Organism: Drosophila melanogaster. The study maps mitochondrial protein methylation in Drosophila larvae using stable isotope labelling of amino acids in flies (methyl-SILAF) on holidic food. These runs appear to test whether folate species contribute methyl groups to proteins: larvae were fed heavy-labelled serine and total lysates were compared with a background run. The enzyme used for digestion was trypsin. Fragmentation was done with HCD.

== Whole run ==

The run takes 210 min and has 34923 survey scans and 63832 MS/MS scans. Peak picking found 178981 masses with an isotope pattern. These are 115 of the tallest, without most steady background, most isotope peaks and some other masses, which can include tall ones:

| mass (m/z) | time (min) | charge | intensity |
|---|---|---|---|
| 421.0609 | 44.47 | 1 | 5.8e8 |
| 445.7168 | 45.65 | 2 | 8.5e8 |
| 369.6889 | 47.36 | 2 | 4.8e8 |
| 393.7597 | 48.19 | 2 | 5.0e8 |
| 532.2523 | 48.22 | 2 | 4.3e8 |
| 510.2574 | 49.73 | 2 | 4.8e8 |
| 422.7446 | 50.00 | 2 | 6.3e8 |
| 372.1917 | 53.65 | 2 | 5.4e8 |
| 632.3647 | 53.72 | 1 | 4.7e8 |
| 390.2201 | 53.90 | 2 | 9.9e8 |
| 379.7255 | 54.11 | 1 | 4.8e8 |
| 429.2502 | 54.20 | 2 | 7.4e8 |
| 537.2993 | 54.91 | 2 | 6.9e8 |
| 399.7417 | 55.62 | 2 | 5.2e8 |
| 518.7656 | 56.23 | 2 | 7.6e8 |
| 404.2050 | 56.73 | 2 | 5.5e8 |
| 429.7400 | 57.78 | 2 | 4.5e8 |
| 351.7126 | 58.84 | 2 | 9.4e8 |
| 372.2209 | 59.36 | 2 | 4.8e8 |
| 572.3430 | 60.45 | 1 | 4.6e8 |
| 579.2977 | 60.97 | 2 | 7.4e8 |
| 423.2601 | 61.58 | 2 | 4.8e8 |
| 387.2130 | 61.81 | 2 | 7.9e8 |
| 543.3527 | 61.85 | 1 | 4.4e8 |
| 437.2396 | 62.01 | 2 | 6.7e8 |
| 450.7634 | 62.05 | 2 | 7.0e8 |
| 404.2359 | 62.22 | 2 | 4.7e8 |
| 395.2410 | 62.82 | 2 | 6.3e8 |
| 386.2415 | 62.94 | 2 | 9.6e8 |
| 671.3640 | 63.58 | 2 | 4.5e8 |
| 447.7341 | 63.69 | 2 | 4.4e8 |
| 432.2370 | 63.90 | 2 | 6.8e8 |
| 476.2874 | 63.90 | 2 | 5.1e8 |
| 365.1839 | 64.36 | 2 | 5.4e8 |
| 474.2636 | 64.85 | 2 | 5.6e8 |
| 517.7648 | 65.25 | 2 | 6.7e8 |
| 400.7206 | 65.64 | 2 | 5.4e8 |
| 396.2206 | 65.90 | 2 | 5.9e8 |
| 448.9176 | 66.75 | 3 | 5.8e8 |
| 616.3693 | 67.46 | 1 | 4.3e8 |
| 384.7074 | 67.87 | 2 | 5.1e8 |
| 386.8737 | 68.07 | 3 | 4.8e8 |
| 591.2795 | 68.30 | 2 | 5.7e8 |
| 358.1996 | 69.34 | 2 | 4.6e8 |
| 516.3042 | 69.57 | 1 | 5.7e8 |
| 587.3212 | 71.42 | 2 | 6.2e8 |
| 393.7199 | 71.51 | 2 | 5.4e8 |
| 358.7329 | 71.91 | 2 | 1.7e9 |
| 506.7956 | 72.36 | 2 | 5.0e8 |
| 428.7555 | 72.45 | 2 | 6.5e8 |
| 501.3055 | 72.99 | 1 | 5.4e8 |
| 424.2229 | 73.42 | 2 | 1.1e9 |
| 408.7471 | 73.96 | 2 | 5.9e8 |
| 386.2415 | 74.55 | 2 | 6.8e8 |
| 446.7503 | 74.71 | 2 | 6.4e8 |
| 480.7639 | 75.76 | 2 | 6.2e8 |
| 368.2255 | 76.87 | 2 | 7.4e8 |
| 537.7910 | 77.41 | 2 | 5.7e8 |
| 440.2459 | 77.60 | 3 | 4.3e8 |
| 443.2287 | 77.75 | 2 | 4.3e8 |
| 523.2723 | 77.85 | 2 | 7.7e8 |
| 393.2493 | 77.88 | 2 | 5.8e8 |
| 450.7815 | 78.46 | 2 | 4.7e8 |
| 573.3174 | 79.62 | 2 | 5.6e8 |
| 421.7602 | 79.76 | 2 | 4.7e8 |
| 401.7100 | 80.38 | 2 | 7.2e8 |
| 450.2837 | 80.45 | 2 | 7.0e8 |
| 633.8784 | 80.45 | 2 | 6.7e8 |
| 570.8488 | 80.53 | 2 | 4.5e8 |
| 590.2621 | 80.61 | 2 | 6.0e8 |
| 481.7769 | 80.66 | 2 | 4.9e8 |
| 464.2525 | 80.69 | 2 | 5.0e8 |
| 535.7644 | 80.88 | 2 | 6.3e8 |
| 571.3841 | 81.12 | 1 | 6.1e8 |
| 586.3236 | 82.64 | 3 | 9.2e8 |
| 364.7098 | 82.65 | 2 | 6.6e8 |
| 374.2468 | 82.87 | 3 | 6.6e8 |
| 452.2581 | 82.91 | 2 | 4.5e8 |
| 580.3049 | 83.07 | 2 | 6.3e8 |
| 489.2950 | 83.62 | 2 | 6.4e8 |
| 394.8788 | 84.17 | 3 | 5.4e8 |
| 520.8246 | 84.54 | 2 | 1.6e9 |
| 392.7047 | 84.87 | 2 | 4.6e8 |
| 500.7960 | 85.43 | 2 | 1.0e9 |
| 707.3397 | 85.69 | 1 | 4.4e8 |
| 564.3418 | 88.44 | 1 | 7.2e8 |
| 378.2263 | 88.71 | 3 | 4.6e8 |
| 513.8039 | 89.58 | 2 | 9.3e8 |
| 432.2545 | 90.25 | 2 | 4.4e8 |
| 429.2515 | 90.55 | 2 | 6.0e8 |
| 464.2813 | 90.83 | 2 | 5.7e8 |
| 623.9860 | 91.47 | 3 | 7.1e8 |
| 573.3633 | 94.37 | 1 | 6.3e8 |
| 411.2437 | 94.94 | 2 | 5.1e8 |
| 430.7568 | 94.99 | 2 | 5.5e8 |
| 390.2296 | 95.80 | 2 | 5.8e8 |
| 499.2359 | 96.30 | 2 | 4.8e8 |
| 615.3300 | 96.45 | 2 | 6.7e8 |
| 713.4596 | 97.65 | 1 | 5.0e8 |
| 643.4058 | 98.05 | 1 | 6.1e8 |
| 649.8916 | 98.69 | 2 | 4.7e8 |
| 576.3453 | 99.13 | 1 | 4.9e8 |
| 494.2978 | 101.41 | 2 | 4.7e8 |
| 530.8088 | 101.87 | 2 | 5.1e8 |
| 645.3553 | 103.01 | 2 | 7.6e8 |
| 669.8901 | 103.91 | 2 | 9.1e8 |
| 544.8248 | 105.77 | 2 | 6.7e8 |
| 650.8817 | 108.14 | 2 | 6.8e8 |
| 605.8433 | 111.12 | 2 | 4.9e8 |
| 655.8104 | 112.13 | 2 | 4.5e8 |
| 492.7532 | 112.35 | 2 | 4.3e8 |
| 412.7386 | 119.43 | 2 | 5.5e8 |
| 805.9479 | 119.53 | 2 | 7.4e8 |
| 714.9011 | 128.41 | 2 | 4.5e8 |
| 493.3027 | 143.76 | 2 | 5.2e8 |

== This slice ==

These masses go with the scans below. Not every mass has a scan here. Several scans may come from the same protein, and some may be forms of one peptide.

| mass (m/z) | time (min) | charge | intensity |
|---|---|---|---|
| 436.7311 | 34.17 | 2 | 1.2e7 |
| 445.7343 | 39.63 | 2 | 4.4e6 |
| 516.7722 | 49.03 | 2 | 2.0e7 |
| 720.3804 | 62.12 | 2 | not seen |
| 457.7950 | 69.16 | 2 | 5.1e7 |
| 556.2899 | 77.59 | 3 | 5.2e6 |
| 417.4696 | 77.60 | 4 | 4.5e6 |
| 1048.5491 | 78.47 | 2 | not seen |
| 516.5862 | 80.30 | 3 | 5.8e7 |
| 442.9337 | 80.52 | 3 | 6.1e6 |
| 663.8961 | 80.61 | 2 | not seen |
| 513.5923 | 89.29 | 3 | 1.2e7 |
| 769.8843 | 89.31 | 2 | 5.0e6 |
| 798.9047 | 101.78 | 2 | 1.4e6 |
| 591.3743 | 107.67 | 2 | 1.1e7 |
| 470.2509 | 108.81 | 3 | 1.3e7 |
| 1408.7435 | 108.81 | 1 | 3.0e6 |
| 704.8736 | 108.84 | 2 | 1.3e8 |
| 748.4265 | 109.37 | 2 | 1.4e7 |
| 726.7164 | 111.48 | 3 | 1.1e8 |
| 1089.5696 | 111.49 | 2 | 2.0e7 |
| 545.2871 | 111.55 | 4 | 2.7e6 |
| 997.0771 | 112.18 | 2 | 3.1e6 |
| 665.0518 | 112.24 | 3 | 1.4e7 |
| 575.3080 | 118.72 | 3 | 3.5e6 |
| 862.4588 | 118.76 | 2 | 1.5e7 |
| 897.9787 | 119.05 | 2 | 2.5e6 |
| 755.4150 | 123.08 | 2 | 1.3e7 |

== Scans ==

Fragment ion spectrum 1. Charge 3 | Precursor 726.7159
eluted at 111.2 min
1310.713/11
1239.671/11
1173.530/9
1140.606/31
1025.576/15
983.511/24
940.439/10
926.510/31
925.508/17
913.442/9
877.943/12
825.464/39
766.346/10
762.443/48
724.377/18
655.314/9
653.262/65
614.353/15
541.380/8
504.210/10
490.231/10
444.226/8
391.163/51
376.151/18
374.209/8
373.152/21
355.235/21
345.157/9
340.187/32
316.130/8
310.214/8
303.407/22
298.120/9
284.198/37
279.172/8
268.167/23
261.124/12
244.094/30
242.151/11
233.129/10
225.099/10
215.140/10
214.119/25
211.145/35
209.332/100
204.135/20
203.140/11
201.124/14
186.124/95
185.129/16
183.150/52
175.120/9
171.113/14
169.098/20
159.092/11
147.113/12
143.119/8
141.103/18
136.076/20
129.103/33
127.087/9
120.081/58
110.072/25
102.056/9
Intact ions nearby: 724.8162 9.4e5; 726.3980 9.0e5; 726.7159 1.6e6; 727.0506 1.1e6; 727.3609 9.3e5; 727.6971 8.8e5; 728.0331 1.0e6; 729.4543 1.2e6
Proposed sequence: NVPIEWEAVDVTPVRGPDGK, 0.99
Source protein: Probable isocitrate dehydrogenase [NAD] subunit alpha, mitochondrial (Idh3a, Q9VWH4)
Matched peaks:
102.056  imm E
129.103  y1-H2O+
147.113  y1+
159.092  imm W
186.124  a2+
204.135  y2+
214.119  b2+
310.214  VPI internal
340.187  PIE internal
655.314  PIEWE internal
825.464  y8+
877.943  y16++
926.510  y9+
1025.576  y10+
1140.606  y11+
1239.671  y12+
1310.713  y13+

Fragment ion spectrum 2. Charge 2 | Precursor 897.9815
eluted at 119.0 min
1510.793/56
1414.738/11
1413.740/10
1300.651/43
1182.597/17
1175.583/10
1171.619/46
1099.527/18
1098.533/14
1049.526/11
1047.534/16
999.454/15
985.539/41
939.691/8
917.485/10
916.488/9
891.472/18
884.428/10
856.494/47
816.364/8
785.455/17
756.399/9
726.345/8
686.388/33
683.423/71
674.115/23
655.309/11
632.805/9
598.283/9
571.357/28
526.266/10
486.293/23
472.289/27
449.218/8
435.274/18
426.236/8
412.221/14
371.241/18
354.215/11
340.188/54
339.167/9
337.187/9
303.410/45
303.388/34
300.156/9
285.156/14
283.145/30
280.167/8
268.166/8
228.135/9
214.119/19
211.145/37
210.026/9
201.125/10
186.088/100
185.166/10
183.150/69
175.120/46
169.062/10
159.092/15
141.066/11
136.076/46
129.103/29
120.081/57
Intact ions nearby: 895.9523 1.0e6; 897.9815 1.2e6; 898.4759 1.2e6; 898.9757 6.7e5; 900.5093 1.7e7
Proposed sequence: ANVPIEWEAVDVTPVR, 0.99
Source protein: Probable isocitrate dehydrogenase [NAD] subunit alpha, mitochondrial (Idh3a, Q9VWH4)
Matched peaks:
159.092  imm W
169.062  b2-NH3+
175.120  y1+
186.088  b2+
285.156  b3+
300.156  EAV internal
340.188  PIE internal
354.215  y3-NH3+
371.241  y3+
472.289  y4+
526.266  PIEW internal
571.357  y5+
655.309  PIEWE internal
686.388  y6+
726.345  PIEWEA internal
785.455  y7+
856.494  y8+
985.539  y9+
1171.619  y10+
1300.651  y11+
1413.740  y12+
1414.738  y12+ iso1
1510.793  y13+

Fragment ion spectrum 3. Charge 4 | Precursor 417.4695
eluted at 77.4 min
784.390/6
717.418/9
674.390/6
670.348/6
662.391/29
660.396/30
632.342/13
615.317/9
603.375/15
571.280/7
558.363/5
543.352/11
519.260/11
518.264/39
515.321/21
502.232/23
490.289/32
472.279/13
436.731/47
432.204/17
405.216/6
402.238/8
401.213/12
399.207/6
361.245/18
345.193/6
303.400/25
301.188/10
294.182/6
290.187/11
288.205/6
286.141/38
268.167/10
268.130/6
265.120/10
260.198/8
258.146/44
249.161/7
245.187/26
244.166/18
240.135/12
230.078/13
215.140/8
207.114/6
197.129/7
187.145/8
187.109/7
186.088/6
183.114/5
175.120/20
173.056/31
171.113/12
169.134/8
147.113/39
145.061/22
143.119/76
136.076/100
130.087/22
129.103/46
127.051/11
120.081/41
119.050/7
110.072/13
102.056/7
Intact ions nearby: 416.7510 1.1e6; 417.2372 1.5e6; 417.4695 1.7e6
Proposed sequence: KEFNLYANVRPC[Carbamidomethyl]R, 0.99
Source protein: Probable isocitrate dehydrogenase [NAD] subunit alpha, mitochondrial (Idh3a, Q9VWH4)
Matched peaks:
102.056  imm E
120.081  imm F
136.076  imm Y
175.120  y1+
240.135  b2-H2O+
258.146  b2+
286.141  y4-NH3++
401.213  y6++
405.216  b3+
432.204  y3+
436.731  y7++
502.232  b4-NH3+
518.264  y8++
519.260  b4+
571.280  y4-NH3+
615.317  b5-NH3+
632.342  b5+
670.348  y5-NH3+
784.390  y6-NH3+

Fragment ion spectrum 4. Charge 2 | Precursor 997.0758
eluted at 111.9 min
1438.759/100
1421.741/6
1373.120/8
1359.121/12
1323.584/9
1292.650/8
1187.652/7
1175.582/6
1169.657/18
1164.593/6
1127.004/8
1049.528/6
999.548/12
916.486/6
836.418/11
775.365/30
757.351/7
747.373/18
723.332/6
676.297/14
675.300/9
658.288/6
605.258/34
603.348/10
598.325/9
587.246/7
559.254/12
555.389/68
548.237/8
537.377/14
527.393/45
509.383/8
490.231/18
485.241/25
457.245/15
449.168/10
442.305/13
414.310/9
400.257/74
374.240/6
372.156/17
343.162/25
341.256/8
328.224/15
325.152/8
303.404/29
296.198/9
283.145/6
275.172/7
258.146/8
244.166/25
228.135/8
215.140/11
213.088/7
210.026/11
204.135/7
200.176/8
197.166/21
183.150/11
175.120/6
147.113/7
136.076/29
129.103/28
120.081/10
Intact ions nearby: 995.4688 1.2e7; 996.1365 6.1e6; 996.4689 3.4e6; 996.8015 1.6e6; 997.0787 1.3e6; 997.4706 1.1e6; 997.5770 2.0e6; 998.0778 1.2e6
Proposed sequence: KVTLIPGDGIGPEISAAVQK, 0.90
Source protein: Probable isocitrate dehydrogenase [NAD] subunit alpha, mitochondrial (Idh3a, Q9VWH4)
Matched peaks:
129.103  y1-H2O+
147.113  y1+
200.176  a2+
228.135  GIG internal
258.146  y2-NH3+
275.172  y2+
328.224  TLI internal
343.162  GDGI internal
374.240  y3+
414.310  a4+
442.305  b4+
527.393  a5+
537.377  b5-H2O+
555.389  b5+
603.348  y6+
999.548  y10+
1169.657  y12+
1421.741  y15-NH3+
1438.759  y15+

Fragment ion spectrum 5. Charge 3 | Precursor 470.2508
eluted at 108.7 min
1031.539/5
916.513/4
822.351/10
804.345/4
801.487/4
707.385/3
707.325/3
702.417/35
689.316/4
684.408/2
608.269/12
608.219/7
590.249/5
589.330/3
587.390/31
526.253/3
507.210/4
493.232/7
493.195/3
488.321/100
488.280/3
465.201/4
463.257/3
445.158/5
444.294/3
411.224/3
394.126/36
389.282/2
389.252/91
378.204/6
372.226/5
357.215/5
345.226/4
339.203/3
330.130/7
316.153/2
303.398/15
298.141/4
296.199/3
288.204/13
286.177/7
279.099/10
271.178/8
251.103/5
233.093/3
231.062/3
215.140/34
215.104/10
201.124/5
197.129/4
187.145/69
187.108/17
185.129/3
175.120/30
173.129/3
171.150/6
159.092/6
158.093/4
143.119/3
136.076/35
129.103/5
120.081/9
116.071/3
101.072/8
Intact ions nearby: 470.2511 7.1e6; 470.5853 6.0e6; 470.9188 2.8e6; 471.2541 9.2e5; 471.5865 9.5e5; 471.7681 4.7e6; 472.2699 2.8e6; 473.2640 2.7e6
Proposed sequence: TLYDDVDVVTIR, 0.99
Source protein: Probable isocitrate dehydrogenase [NAD] subunit alpha, mitochondrial (Idh3a, Q9VWH4)
Matched peaks:
136.076  imm Y
158.093  y1-NH3+
173.129  VT-CO internal
175.120  y1+
187.108  DV-CO internal
187.145  a2+
197.129  b2-H2O+
201.124  VT internal
215.104  DV internal
215.140  b2+
231.062  DD internal
251.103  YD-CO internal
271.178  y2-NH3+
279.099  YD internal
288.204  y2+
330.130  DDV internal
372.226  y3-NH3+
378.204  b3+
389.252  y3+
394.126  YDD internal
445.158  DDVD internal
488.321  y4+
493.195  YDDV internal
493.232  b4+
507.210  LYDD internal
587.390  y5+
590.249  b5-H2O+
684.408  y6-H2O+
689.316  b6-H2O+
702.417  y6+
707.325  b6+
801.487  y7+
804.345  b7-H2O+
822.351  b7+
916.513  y8+
1031.539  y9+

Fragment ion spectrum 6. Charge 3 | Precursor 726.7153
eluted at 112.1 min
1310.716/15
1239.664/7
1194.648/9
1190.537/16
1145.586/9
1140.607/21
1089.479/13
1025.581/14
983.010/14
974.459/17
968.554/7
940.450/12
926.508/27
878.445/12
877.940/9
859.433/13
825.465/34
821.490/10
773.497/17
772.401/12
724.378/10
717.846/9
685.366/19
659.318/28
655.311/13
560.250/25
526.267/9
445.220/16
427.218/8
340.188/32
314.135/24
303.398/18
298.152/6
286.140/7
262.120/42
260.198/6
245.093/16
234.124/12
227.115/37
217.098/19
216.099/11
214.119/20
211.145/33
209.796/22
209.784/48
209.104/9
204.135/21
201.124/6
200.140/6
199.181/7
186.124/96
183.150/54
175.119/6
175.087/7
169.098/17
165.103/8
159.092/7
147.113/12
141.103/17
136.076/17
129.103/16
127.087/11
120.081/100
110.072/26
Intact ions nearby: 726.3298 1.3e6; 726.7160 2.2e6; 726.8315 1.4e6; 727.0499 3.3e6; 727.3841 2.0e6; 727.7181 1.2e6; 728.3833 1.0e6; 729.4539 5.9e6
The same precursor as scan 1. Shared peaks include that scan's y2+, y8+, y9+, y10+, y11+, y12+, y13+ and y16++.
Proposed sequence: NVPIEWEAVDVTPVRGPDGK, 0.99
Source protein: Probable isocitrate dehydrogenase [NAD] subunit alpha, mitochondrial (Idh3a, Q9VWH4)
Matched peaks:
129.103  y1-H2O+
147.113  y1+
159.092  imm W
186.124  a2+
204.135  y2+
214.119  b2+
286.140  AVD internal
340.188  PIE internal
526.267  PIEW internal
655.311  PIEWE internal
825.465  y8+
877.940  y16++
878.445  y16++ iso1
926.508  y9+
983.010  y18++
1025.581  y10+
1140.607  y11+
1239.664  y12+
1310.716  y13+

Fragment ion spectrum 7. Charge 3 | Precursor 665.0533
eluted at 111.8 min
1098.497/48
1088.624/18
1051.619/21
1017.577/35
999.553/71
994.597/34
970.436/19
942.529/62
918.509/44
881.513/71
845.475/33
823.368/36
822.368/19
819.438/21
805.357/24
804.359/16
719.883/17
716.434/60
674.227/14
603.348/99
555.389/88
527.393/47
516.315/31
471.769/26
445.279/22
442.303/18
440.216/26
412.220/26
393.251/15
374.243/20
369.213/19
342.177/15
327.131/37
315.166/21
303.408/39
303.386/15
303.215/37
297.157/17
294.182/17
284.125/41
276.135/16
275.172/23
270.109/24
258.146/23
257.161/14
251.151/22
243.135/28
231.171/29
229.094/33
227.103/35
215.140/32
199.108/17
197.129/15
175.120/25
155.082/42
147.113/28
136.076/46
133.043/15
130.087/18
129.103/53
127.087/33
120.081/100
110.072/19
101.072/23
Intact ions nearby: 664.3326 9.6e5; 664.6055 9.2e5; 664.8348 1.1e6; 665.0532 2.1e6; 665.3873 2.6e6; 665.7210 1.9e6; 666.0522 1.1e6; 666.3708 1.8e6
The same neutral mass as scan 4, in a different charge state and at about the same time. The peaks in common include that scan's b4+, b5+, y1+, y2+, y3+, y6+ and y10+.
Proposed sequence: KVTLIPGDGIGPEISAAVQK, 0.99
Source protein: Probable isocitrate dehydrogenase [NAD] subunit alpha, mitochondrial (Idh3a, Q9VWH4)
Matched peaks:
101.072  imm Q
129.103  y1-H2O+
130.087  y1-NH3+
147.113  y1+
257.161  y2-H2O+
258.146  y2-NH3+
270.109  PGD internal
275.172  y2+
284.125  GPE internal
327.131  PGDG internal
374.243  y3+
440.216  PGDGI internal
442.303  b4+
445.279  y4+
471.769  y9++
516.315  y5+
527.393  a5+
555.389  b5+
603.348  y6+
716.434  y7+
719.883  y15++
845.475  y8+
881.513  b9+
942.529  y9+
994.597  b10+
999.553  y10+
1051.619  b11+

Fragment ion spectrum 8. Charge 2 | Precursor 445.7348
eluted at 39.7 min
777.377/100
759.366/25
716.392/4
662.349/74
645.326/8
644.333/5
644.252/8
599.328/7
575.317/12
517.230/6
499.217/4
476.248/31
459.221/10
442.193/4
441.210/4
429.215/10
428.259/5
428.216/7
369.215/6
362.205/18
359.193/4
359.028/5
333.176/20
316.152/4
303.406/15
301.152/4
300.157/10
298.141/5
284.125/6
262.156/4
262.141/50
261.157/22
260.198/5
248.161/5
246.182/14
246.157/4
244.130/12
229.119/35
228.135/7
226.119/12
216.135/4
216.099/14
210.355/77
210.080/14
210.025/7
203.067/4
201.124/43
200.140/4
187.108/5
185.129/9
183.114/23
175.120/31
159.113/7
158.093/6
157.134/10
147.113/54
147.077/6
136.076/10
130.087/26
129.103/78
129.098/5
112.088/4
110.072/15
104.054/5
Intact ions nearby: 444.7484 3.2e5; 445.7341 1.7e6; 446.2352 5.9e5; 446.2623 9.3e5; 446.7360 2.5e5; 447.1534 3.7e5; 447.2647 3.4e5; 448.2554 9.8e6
Proposed sequence: IDSVNTNK, 0.99
Source protein: Probable isocitrate dehydrogenase [NAD] subunit alpha, mitochondrial (Idh3a, Q9VWH4)
Matched peaks:
129.103  y1-H2O+
130.087  y1-NH3+
147.113  y1+
159.113  SV-CO internal
187.108  SV internal
201.124  a2+
203.067  DS internal
216.099  NT internal
229.119  b2+
244.130  y2-NH3+
261.157  y2+
298.141  b3-H2O+
301.152  SVN internal
316.152  b3+
362.205  y3+
459.221  y4-NH3+
476.248  y4+
575.317  y5+
644.333  y6-H2O+
645.326  y6-NH3+
662.349  y6+
759.366  y7-H2O+
777.377  y7+

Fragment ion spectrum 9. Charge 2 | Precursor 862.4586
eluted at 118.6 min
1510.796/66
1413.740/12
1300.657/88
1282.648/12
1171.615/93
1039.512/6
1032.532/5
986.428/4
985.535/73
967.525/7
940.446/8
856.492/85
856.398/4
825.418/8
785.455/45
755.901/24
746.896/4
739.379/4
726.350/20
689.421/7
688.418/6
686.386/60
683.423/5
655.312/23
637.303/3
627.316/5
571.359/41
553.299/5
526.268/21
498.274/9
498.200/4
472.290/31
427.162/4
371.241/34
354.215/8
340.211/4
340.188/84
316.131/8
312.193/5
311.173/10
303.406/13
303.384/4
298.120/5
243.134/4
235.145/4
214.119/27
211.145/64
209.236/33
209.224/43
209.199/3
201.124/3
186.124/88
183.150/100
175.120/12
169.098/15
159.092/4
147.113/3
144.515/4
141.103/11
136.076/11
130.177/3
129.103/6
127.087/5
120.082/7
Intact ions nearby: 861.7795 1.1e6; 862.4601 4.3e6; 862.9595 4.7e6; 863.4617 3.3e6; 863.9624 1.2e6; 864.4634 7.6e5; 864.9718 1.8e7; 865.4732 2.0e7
Compared with scan 2, the neutral mass is about 71.05 Da lighter. Recurring here: that scan's y6+, y7+, y8+, y9+, y10+, y11+, y12+ and y13+.
Proposed sequence: NVPIEWEAVDVTPVR, 0.99
Source protein: Probable isocitrate dehydrogenase [NAD] subunit alpha, mitochondrial (Idh3a, Q9VWH4)
Matched peaks:
159.092  imm W
175.120  y1+
183.150  PI-CO internal
186.124  a2+
201.124  VT internal
211.145  PI internal
214.119  b2+
243.134  IE internal
298.120  EW-H2O internal
311.173  b3+
316.131  EW internal
340.188  PIE internal
354.215  y3-NH3+
371.241  y3+
472.290  y4+
526.268  PIEW internal
553.299  b5+
571.359  y5+
655.312  PIEWE internal
686.386  y6+
726.350  PIEWEA internal
739.379  b6+
746.896  y13-H2O++
755.901  y13++
785.455  y7+
856.492  y8+
967.525  y9-H2O+
985.535  y9+
1171.615  y10+
1282.648  y11-H2O+
1300.657  y11+
1413.740  y12+
1510.796  y13+

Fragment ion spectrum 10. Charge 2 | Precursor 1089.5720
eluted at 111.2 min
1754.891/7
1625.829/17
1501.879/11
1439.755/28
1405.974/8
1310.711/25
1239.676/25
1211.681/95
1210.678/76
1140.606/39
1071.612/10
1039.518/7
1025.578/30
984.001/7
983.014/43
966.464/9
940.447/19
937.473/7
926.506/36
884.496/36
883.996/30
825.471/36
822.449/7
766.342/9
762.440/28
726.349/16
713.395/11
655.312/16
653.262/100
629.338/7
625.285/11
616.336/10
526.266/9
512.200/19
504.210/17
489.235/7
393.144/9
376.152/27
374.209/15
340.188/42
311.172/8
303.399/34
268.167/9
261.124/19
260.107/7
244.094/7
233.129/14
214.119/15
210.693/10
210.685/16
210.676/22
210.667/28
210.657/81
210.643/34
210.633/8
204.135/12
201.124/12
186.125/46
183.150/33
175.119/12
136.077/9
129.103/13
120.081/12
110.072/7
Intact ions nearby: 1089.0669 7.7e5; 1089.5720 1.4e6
The same neutral mass as scan 1, at another charge and at about the same time. The peaks in common include that scan's b2+, y2+, y9+, y10+, y11+, y12+ and y13+.
Proposed sequence: NVPIEWEAVDVTPVRGPDGK, 0.99
Source protein: Probable isocitrate dehydrogenase [NAD] subunit alpha, mitochondrial (Idh3a, Q9VWH4)
Matched peaks:
129.103  y1-H2O+
186.125  a2+
204.135  y2+
214.119  b2+
311.172  b3+
340.188  PIE internal
526.266  PIEW internal
629.338  y6+
655.312  PIEWE internal
726.349  PIEWEA internal
926.506  y9+
983.014  y18++
1025.578  y10+
1140.606  y11+
1239.676  y12+
1310.711  y13+
1439.755  y14+
1625.829  y15+
1754.891  y16+

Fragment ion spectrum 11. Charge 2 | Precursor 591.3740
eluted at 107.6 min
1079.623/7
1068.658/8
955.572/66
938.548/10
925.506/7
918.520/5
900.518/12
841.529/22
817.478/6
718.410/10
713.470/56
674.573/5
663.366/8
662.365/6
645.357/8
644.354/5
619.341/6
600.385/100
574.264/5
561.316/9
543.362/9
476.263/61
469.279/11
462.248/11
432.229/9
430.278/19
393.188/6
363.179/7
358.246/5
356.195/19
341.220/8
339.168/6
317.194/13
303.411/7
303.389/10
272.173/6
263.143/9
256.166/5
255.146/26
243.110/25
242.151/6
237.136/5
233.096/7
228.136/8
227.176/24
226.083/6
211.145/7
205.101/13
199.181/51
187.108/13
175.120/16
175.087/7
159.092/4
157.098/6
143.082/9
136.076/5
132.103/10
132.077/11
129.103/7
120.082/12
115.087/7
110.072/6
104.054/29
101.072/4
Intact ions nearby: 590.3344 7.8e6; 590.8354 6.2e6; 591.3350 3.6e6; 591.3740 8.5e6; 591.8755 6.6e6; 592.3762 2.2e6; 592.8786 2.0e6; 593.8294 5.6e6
Proposed sequence: ILNQLGLIAAR, 0.99
Source protein: Probable isocitrate dehydrogenase [NAD] subunit alpha, mitochondrial (Idh3a, Q9VWH4)
Matched peaks:
101.072  imm Q
115.087  AA-CO internal
143.082  AA internal
175.120  y1+
199.181  a2+
227.176  b2+
228.136  LN internal
242.151  QL internal
243.110  NQ internal
256.166  IAA internal
317.194  y3+
341.220  b3+
356.195  LNQ internal
430.278  y4+
469.279  b4+
543.362  y5+
600.385  y6+
713.470  y7+
841.529  y8+
938.548  y9-NH3+
955.572  y9+
1068.658  y10+

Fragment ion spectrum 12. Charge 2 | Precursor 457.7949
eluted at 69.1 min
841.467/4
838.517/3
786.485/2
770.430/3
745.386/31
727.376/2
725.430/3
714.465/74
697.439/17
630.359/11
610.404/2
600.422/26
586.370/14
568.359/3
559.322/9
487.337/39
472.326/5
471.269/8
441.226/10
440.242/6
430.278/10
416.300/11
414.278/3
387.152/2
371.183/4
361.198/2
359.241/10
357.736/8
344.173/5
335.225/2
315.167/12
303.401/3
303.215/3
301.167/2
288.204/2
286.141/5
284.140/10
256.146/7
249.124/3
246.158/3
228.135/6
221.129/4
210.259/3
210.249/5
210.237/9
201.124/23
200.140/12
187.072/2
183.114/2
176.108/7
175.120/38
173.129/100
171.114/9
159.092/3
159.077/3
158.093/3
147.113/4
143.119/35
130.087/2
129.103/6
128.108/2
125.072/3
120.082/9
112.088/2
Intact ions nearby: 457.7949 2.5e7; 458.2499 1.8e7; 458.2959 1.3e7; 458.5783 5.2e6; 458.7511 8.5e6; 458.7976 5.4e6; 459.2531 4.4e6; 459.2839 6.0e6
Proposed sequence: SLNLALRK, 0.99
Source protein: Probable isocitrate dehydrogenase [NAD] subunit alpha, mitochondrial (Idh3a, Q9VWH4)
Matched peaks:
112.088  imm R-NH3
129.103  y1-H2O+
130.087  y1-NH3+
147.113  y1+
173.129  a2+
183.114  b2-H2O+
200.140  LN-CO internal
201.124  b2+
228.135  LN internal
303.215  y2+
315.167  b3+
357.736  y6++
414.278  y7++
416.300  y3+
487.337  y4+
600.422  y5+
697.439  y6-NH3+
714.465  y6+

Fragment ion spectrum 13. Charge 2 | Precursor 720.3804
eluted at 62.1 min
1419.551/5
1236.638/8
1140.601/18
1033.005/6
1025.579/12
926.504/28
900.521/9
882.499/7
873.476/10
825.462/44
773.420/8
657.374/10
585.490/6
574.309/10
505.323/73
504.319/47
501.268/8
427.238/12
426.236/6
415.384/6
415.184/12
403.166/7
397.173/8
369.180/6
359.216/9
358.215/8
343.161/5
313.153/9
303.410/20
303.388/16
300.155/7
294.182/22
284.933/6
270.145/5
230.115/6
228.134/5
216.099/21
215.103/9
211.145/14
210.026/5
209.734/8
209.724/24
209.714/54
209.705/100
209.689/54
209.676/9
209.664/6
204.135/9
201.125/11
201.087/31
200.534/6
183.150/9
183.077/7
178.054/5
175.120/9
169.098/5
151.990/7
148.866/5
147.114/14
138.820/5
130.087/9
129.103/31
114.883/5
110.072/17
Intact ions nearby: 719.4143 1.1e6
Compared with scan 6, the neutral mass is about 738.38 Da lighter. Recurring here: scan 6's y1+, y2+, y8+, y9+, y10+ and y11+.
Proposed sequence: EAVDVTPVRGPDGK, 0.99
Source protein: Probable isocitrate dehydrogenase [NAD] subunit alpha, mitochondrial (Idh3a, Q9VWH4)
Matched peaks:
129.103  y1-H2O+
130.087  y1-NH3+
147.114  y1+
183.077  b2-H2O+
201.087  b2+
204.135  y2+
300.155  b3+
397.173  b4-H2O+
415.184  b4+
825.462  y8+
926.504  y9+
1025.579  y10+
1140.601  y11+
1236.638  b12+

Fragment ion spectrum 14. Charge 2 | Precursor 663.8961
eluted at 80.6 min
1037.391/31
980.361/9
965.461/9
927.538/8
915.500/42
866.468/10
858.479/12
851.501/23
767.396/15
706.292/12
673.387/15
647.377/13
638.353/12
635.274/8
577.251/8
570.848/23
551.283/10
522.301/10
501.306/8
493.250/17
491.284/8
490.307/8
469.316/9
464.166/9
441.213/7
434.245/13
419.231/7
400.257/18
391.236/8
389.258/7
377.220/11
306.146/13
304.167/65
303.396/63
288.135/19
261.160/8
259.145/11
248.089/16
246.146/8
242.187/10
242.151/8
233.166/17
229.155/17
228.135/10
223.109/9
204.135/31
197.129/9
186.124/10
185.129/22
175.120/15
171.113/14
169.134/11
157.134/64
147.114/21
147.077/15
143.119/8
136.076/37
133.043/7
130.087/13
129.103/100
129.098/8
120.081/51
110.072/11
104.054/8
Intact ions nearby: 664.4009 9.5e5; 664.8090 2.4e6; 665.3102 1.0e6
Proposed sequence: IGLKGPLM[Oxidation]TPVGK, 0.99
Source protein: Probable isocitrate dehydrogenase [NAD] subunit alpha, mitochondrial (Idh3a, Q9VWH4)
Matched peaks:
104.054  imm M
129.103  y1-H2O+
130.087  y1-NH3+
143.119  a2+
147.114  y1+
171.113  b2+
186.124  y2-H2O+
204.135  y2+
400.257  y4+
469.316  b5+
501.306  y5+
522.301  y10++
851.501  y9-CH4SO+
858.479  y8+
915.500  y9+
927.538  b9+

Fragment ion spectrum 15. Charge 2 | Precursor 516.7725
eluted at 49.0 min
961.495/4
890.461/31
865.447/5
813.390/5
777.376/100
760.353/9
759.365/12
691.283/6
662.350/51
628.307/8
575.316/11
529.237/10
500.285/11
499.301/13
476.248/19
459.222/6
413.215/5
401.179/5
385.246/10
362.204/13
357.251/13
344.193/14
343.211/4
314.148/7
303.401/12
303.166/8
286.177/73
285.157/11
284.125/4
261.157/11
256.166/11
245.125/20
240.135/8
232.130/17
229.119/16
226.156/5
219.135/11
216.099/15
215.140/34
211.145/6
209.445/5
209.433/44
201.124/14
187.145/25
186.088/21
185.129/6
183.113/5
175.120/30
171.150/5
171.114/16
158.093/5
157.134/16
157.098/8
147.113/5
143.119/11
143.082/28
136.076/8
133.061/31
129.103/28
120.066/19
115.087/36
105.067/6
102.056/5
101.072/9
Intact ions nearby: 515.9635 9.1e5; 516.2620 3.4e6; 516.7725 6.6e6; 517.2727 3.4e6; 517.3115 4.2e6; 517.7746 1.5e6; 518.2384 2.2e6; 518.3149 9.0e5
Relative to scan 8, this peptide measures about 142.08 Da heavier. Recurring here: scan 8's y1+, y2+, y3+, y4+, y5+, y6+ and y7+.
Proposed sequence: AAIDSVNTNK, 0.99
Source protein: Probable isocitrate dehydrogenase [NAD] subunit alpha, mitochondrial (Idh3a, Q9VWH4)
Matched peaks:
115.087  a2+
129.103  y1-H2O+
143.082  b2+
147.113  y1+
256.166  b3+
261.157  y2+
344.193  y3-H2O+
362.204  y3+
459.222  y4-NH3+
476.248  y4+
575.316  y5+
662.350  y6+
759.365  y7-H2O+
760.353  y7-NH3+
777.376  y7+
890.461  y8+
961.495  y9+

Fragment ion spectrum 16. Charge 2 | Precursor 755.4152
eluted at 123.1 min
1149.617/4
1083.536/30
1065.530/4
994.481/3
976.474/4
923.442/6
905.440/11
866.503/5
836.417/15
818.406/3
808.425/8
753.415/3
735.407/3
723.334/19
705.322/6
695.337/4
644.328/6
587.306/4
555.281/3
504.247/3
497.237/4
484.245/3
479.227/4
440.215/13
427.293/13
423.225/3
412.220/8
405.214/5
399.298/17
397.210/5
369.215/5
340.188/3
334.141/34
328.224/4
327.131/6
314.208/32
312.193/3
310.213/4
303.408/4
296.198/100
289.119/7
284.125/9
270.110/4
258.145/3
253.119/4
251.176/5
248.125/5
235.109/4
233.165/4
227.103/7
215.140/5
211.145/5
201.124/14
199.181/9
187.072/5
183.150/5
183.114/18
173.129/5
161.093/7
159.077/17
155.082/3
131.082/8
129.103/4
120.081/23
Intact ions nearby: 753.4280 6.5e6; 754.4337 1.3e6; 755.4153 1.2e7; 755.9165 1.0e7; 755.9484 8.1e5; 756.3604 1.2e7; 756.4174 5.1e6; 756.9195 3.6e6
Proposed sequence: VTLIPGDGIGPEISAA, 0.99
Source protein: Probable isocitrate dehydrogenase [NAD] subunit alpha, mitochondrial (Idh3a, Q9VWH4)
Matched peaks:
131.082  SA-CO internal
155.082  PG internal
159.077  SA internal
161.093  y2+
173.129  a2+
183.114  b2-H2O+
183.150  IP-CO internal
201.124  b2+
211.145  IP internal
215.140  TL internal
227.103  PE internal
248.125  y3+
270.110  PGD internal
284.125  GPE internal
296.198  b3-H2O+
310.213  TLI-H2O internal
314.208  b3+
327.131  PGDG internal
328.224  TLI internal
340.188  PEI internal
397.210  IGPE internal
399.298  a4+
427.293  b4+
440.215  PGDGI internal
497.237  PGDGIG internal
587.306  y6+
644.328  y7+
735.407  b8-H2O+
753.415  b8+
866.503  b9+
1065.530  y12-H2O+
1083.536  y12+
1149.617  b12+

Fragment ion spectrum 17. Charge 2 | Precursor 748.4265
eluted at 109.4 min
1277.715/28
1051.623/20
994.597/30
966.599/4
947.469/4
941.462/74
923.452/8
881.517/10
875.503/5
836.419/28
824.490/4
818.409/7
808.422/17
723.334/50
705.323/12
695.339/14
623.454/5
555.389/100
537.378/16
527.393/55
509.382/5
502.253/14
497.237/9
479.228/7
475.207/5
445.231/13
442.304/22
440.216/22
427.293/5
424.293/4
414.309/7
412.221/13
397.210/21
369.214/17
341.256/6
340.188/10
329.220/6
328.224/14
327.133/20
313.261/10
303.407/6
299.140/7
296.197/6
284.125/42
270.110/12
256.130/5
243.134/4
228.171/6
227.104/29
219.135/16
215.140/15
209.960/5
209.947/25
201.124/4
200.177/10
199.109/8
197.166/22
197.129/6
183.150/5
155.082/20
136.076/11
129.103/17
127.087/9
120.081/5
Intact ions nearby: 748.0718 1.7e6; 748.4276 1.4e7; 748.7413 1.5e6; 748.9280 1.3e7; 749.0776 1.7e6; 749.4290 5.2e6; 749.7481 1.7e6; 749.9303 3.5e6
Against scan 4, this peptide measures about 497.30 Da lighter. The peaks in common include scan 4's b4+ and b5+. Shifted by that mass: scan 4's y10+ to 502.253 (y5+ here), y15+ to 941.462 (y10+ here).
Proposed sequence: KVTLIPGDGIGPEIS, 0.99
Source protein: Probable isocitrate dehydrogenase [NAD] subunit alpha, mitochondrial (Idh3a, Q9VWH4)
Matched peaks:
200.177  a2+
201.124  y2-H2O+
219.135  y2+
228.171  b2+
270.110  PGD internal
284.125  GPE internal
327.133  PGDG internal
328.224  TLI internal
329.220  b3+
340.188  PEI internal
397.210  IGPE internal
414.309  a4+
424.293  b4-H2O+
427.293  VTLI internal
440.216  PGDGI internal
442.304  b4+
445.231  y4+
497.237  PGDGIG internal
502.253  y5+
527.393  a5+
537.378  b5-H2O+
555.389  b5+
824.490  b8+
881.517  b9+
923.452  y10-H2O+
941.462  y10+
966.599  a10+
994.597  b10+
1051.623  b11+
1277.715  b13+

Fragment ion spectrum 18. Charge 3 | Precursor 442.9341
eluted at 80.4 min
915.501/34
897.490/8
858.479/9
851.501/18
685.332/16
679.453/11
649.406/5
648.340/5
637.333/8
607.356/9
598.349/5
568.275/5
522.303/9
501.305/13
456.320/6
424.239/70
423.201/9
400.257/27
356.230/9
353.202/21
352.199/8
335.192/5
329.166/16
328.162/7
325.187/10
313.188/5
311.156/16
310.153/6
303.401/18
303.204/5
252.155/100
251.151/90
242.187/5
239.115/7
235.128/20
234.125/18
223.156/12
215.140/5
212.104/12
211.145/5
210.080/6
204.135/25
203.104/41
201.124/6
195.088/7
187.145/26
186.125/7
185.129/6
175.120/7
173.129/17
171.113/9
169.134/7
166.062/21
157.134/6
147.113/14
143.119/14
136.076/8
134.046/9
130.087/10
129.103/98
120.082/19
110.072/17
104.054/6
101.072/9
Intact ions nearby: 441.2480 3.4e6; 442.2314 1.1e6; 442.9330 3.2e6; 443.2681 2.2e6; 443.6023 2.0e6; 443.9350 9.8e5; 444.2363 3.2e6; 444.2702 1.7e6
Same neutral mass as scan 14, at another charge and at about the same time. Recurring here: scan 14's b2+, y1+, y2+, y4+, y5+, y8+, y9+ and y10++.
Proposed sequence: IGLKGPLM[Oxidation]TPVGK, 0.99
Source protein: Probable isocitrate dehydrogenase [NAD] subunit alpha, mitochondrial (Idh3a, Q9VWH4)
Matched peaks:
104.054  imm M
129.103  y1-H2O+
130.087  y1-NH3+
143.119  a2+
147.113  y1+
171.113  b2+
186.125  y2-H2O+
204.135  y2+
303.204  y3+
356.230  GLKG internal
400.257  y4+
501.305  y5+
522.303  y10++
598.349  y12-H2O++
607.356  y12++
648.340  y6+
679.453  b7+
851.501  y9-CH4SO+
858.479  y8+
897.490  y9-H2O+
915.501  y9+

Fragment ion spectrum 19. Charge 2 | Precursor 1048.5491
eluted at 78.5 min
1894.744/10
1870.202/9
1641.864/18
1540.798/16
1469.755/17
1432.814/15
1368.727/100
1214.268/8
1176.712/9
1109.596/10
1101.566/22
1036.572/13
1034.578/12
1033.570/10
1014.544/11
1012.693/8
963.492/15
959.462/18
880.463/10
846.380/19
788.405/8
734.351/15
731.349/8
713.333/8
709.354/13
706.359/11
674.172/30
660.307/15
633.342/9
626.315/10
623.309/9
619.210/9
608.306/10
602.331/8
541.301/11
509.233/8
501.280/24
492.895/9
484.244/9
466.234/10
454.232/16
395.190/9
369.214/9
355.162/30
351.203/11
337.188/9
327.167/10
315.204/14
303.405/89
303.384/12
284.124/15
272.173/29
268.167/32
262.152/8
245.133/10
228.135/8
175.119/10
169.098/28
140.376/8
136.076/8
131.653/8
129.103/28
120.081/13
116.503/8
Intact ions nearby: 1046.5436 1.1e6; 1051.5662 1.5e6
Proposed sequence: DAPAVTATPAVSQVNATPAASR isolated at M+1, 0.99
Source protein: Probable isocitrate dehydrogenase [NAD] subunit alpha, mitochondrial (Idh3a, Q9VWH4)
Matched peaks:
175.119  y1+
262.152  y2+
268.167  PAV internal
284.124  b3+
327.167  a4+
355.162  b4+
369.214  PAVT internal
454.232  b5+
501.280  y5+
541.301  PAVTAT internal
602.331  y6+
608.306  b7-H2O+
626.315  b7+
709.354  b8-H2O+
1014.544  y10+
1101.566  y11+
1368.727  y14+
1469.755  y15+
1540.798  y16+
1641.864  y17+

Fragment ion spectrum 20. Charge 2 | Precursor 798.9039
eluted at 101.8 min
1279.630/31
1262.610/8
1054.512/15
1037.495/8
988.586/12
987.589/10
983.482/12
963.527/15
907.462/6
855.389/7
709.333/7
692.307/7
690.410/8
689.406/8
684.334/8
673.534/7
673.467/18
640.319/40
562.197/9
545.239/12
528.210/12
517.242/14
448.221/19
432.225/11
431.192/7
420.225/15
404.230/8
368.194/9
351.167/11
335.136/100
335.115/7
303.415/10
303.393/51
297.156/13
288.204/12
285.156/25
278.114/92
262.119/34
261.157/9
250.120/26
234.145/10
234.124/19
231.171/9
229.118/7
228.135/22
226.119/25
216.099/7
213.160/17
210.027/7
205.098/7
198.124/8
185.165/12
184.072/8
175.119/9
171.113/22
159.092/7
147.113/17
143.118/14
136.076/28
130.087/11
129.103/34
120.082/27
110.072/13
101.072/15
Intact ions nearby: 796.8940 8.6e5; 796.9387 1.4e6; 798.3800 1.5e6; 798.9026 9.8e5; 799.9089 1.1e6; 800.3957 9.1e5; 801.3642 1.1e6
Proposed sequence: FGIPQAAIDSVNTNK with a sodium ion in place of a proton (+21.982 Da) (unlocalised), 0.40 or another sequence or form, 0.60
Source protein: Probable isocitrate dehydrogenase [NAD] subunit alpha, mitochondrial (Idh3a, Q9VWH4), if the peptide is right
Matched peaks:
101.072  imm Q
120.082  imm F
129.103  y1-H2O+
130.087  y1-NH3+
147.113  y1+
205.098  b2+
261.157  y2+
640.319  y12++
983.482  y9+
1037.495  y10-NH3+
1054.512  y10+
1262.610  y12-NH3+
1279.630  y12+

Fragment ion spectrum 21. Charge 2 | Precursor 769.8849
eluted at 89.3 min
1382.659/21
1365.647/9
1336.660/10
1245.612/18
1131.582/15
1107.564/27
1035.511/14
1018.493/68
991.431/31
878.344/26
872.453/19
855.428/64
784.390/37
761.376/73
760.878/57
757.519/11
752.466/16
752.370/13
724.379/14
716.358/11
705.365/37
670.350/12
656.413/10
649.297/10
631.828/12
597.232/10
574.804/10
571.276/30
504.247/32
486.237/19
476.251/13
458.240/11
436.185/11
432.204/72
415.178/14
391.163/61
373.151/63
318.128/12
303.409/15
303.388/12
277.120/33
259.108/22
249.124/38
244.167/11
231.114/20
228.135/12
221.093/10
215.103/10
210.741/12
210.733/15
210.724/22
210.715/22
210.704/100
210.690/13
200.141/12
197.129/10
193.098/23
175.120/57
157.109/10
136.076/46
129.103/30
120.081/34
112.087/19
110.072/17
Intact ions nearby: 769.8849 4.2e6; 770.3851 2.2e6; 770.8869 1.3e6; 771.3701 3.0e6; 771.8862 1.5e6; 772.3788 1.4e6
Relative to scan 3, this peptide measures about 128.09 Da lighter. Shared peaks include scan 3's y1+ and y3+. Shifted by that mass: scan 3's b3+ to 277.120 (b2+ here), b4+ to 391.163 (b3+ here), b5+ to 504.247 (b4+ here).
Proposed sequence: EFNLYANVRPC[Carbamidomethyl]R, 0.99
Source protein: Probable isocitrate dehydrogenase [NAD] subunit alpha, mitochondrial (Idh3a, Q9VWH4)
Matched peaks:
112.087  imm R-NH3
120.081  imm F
136.076  imm Y
157.109  y1-H2O+
175.120  y1+
200.141  NL-CO internal
228.135  NL internal
249.124  a2+
259.108  b2-H2O+
277.120  b2+
318.128  y2-NH3+
373.151  b3-H2O+
391.163  b3+
415.178  y3-NH3+
432.204  y3+
476.251  a4+
486.237  b4-H2O+
504.247  b4+
571.276  y4-NH3+
574.804  y9++
631.828  y10++
649.297  b5-H2O+
670.350  y5-NH3+
705.365  y11++
760.878  precursor-H2O++
761.376  precursor-NH3++
784.390  y6-NH3+
855.428  y7-NH3+
872.453  y7+
1018.493  y8-NH3+
1035.511  y8+
1107.564  b9+
1131.582  y9-NH3+
1245.612  y10-NH3+

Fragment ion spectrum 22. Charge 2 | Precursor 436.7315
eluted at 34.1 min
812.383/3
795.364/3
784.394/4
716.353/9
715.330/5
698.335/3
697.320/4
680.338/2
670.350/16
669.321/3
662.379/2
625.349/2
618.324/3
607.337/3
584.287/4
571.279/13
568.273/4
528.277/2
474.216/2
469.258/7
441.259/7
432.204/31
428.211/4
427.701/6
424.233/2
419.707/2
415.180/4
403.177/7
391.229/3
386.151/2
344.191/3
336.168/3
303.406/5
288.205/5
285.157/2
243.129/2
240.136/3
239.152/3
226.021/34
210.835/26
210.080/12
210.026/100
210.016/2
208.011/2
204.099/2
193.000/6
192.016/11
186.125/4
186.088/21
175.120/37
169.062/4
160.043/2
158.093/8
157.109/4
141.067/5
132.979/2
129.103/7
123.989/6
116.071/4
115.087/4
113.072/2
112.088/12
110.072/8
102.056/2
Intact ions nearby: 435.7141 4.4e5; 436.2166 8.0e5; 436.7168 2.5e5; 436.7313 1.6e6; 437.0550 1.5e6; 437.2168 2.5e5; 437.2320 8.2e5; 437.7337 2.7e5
Relative to scan 21, this peptide measures about 666.31 Da lighter. The peaks in common include that scan's y1+ and y3+. Moved by the same mass: that scan's b9+ to 441.259 (b4+ here).
Proposed sequence: ANVRPC[Carbamidomethyl]R, 0.90
Source protein: Probable isocitrate dehydrogenase [NAD] subunit alpha, mitochondrial (Idh3a, Q9VWH4)
Matched peaks:
112.088  imm R-NH3
157.109  y1-H2O+
158.093  a2+
169.062  b2-NH3+
175.120  y1+
186.088  b2+
285.157  b3+
344.191  y5++
415.180  y3-NH3+
424.233  b4-NH3+
432.204  y3+
441.259  b4+
571.279  y4-NH3+
670.350  y5-NH3+
680.338  b6-H2O+
784.394  y6-NH3+

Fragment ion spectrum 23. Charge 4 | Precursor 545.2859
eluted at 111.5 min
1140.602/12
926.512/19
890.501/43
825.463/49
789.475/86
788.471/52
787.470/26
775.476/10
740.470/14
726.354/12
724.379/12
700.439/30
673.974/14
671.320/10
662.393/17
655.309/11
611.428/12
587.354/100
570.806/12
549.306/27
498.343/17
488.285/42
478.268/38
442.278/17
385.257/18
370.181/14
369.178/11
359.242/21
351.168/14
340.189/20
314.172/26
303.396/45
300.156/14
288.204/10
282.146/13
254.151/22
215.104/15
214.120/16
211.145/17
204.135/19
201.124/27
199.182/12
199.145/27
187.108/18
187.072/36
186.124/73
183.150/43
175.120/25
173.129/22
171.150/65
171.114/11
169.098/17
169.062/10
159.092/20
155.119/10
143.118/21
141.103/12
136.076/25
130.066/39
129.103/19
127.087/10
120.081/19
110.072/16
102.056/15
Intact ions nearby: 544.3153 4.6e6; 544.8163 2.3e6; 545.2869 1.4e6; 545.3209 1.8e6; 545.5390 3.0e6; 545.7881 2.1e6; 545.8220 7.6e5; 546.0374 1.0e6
Same neutral mass as scan 6, in a different charge state. Recurring here: scan 6's b2+, y2+, y8+, y9+ and y11+.
Proposed sequence: NVPIEWEAVDVTPVRGPDGK, 0.85 or another sequence or form, 0.15
Source protein: Probable isocitrate dehydrogenase [NAD] subunit alpha, mitochondrial (Idh3a, Q9VWH4)
Matched peaks:
102.056  imm E
129.103  y1-H2O+
159.092  imm W
186.124  a2+
187.108  y2-NH3+
204.135  y2+
214.120  b2+
570.806  y11++
825.463  y8+
926.512  y9+
1140.602  y11+

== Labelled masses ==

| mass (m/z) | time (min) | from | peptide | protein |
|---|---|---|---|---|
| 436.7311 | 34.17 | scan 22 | ANVRPC[Carbamidomethyl]R | Idh3a |
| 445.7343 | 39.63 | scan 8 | IDSVNTNK | Idh3a |
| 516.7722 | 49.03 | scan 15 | AAIDSVNTNK | Idh3a |
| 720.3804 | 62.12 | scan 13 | EAVDVTPVRGPDGK | Idh3a |
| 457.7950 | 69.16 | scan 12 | SLNLALRK | Idh3a |
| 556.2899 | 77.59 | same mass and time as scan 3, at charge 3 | KEFNLYANVRPC[Carbamidomethyl]R | Idh3a |
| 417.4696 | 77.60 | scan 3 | KEFNLYANVRPC[Carbamidomethyl]R | Idh3a |
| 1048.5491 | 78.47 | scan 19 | DAPAVTATPAVSQVNATPAASR isolated at M+1 | Idh3a |
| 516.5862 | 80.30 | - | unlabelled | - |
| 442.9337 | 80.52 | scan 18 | IGLKGPLM[Oxidation]TPVGK | Idh3a |
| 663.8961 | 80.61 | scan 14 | IGLKGPLM[Oxidation]TPVGK | Idh3a |
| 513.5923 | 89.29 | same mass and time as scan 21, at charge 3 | EFNLYANVRPC[Carbamidomethyl]R | Idh3a |
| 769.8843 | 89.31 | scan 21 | EFNLYANVRPC[Carbamidomethyl]R | Idh3a |
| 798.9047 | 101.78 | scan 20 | FGIPQAAIDSVNTNK with a sodium ion in place of a proton (+21.982 Da) (unlocalised) (only a guess) | Idh3a, if the peptide is right |
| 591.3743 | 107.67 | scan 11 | ILNQLGLIAAR | Idh3a |
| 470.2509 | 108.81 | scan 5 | TLYDDVDVVTIR | Idh3a |
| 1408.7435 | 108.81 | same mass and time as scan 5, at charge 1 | TLYDDVDVVTIR | Idh3a |
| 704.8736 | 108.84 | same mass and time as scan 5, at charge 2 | TLYDDVDVVTIR | Idh3a |
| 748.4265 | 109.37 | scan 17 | KVTLIPGDGIGPEIS | Idh3a |
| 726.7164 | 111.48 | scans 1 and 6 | NVPIEWEAVDVTPVRGPDGK | Idh3a |
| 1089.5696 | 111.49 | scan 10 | NVPIEWEAVDVTPVRGPDGK | Idh3a |
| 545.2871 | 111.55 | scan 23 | NVPIEWEAVDVTPVRGPDGK | Idh3a |
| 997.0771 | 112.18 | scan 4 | KVTLIPGDGIGPEISAAVQK | Idh3a |
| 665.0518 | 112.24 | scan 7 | KVTLIPGDGIGPEISAAVQK | Idh3a |
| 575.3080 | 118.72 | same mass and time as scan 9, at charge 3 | NVPIEWEAVDVTPVR | Idh3a |
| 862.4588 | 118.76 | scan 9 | NVPIEWEAVDVTPVR | Idh3a |
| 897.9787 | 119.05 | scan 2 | ANVPIEWEAVDVTPVR | Idh3a |
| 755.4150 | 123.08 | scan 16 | VTLIPGDGIGPEISAA | Idh3a |

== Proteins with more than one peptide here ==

- Scans 1, 2, 3, 4, 5, 6, 7, 8, 9, 10, 11, 12, 13, 14, 15, 16, 17, 18, 19, 21, 22 and 23: 17 peptides of Probable isocitrate dehydrogenase [NAD] subunit alpha, mitochondrial (Idh3a, Q9VWH4). These scans cover residues 9-41, 49-68, 73-93, 99-121, 125-144 and 151-162 of its 377 residues. Scan 20 may belong here too.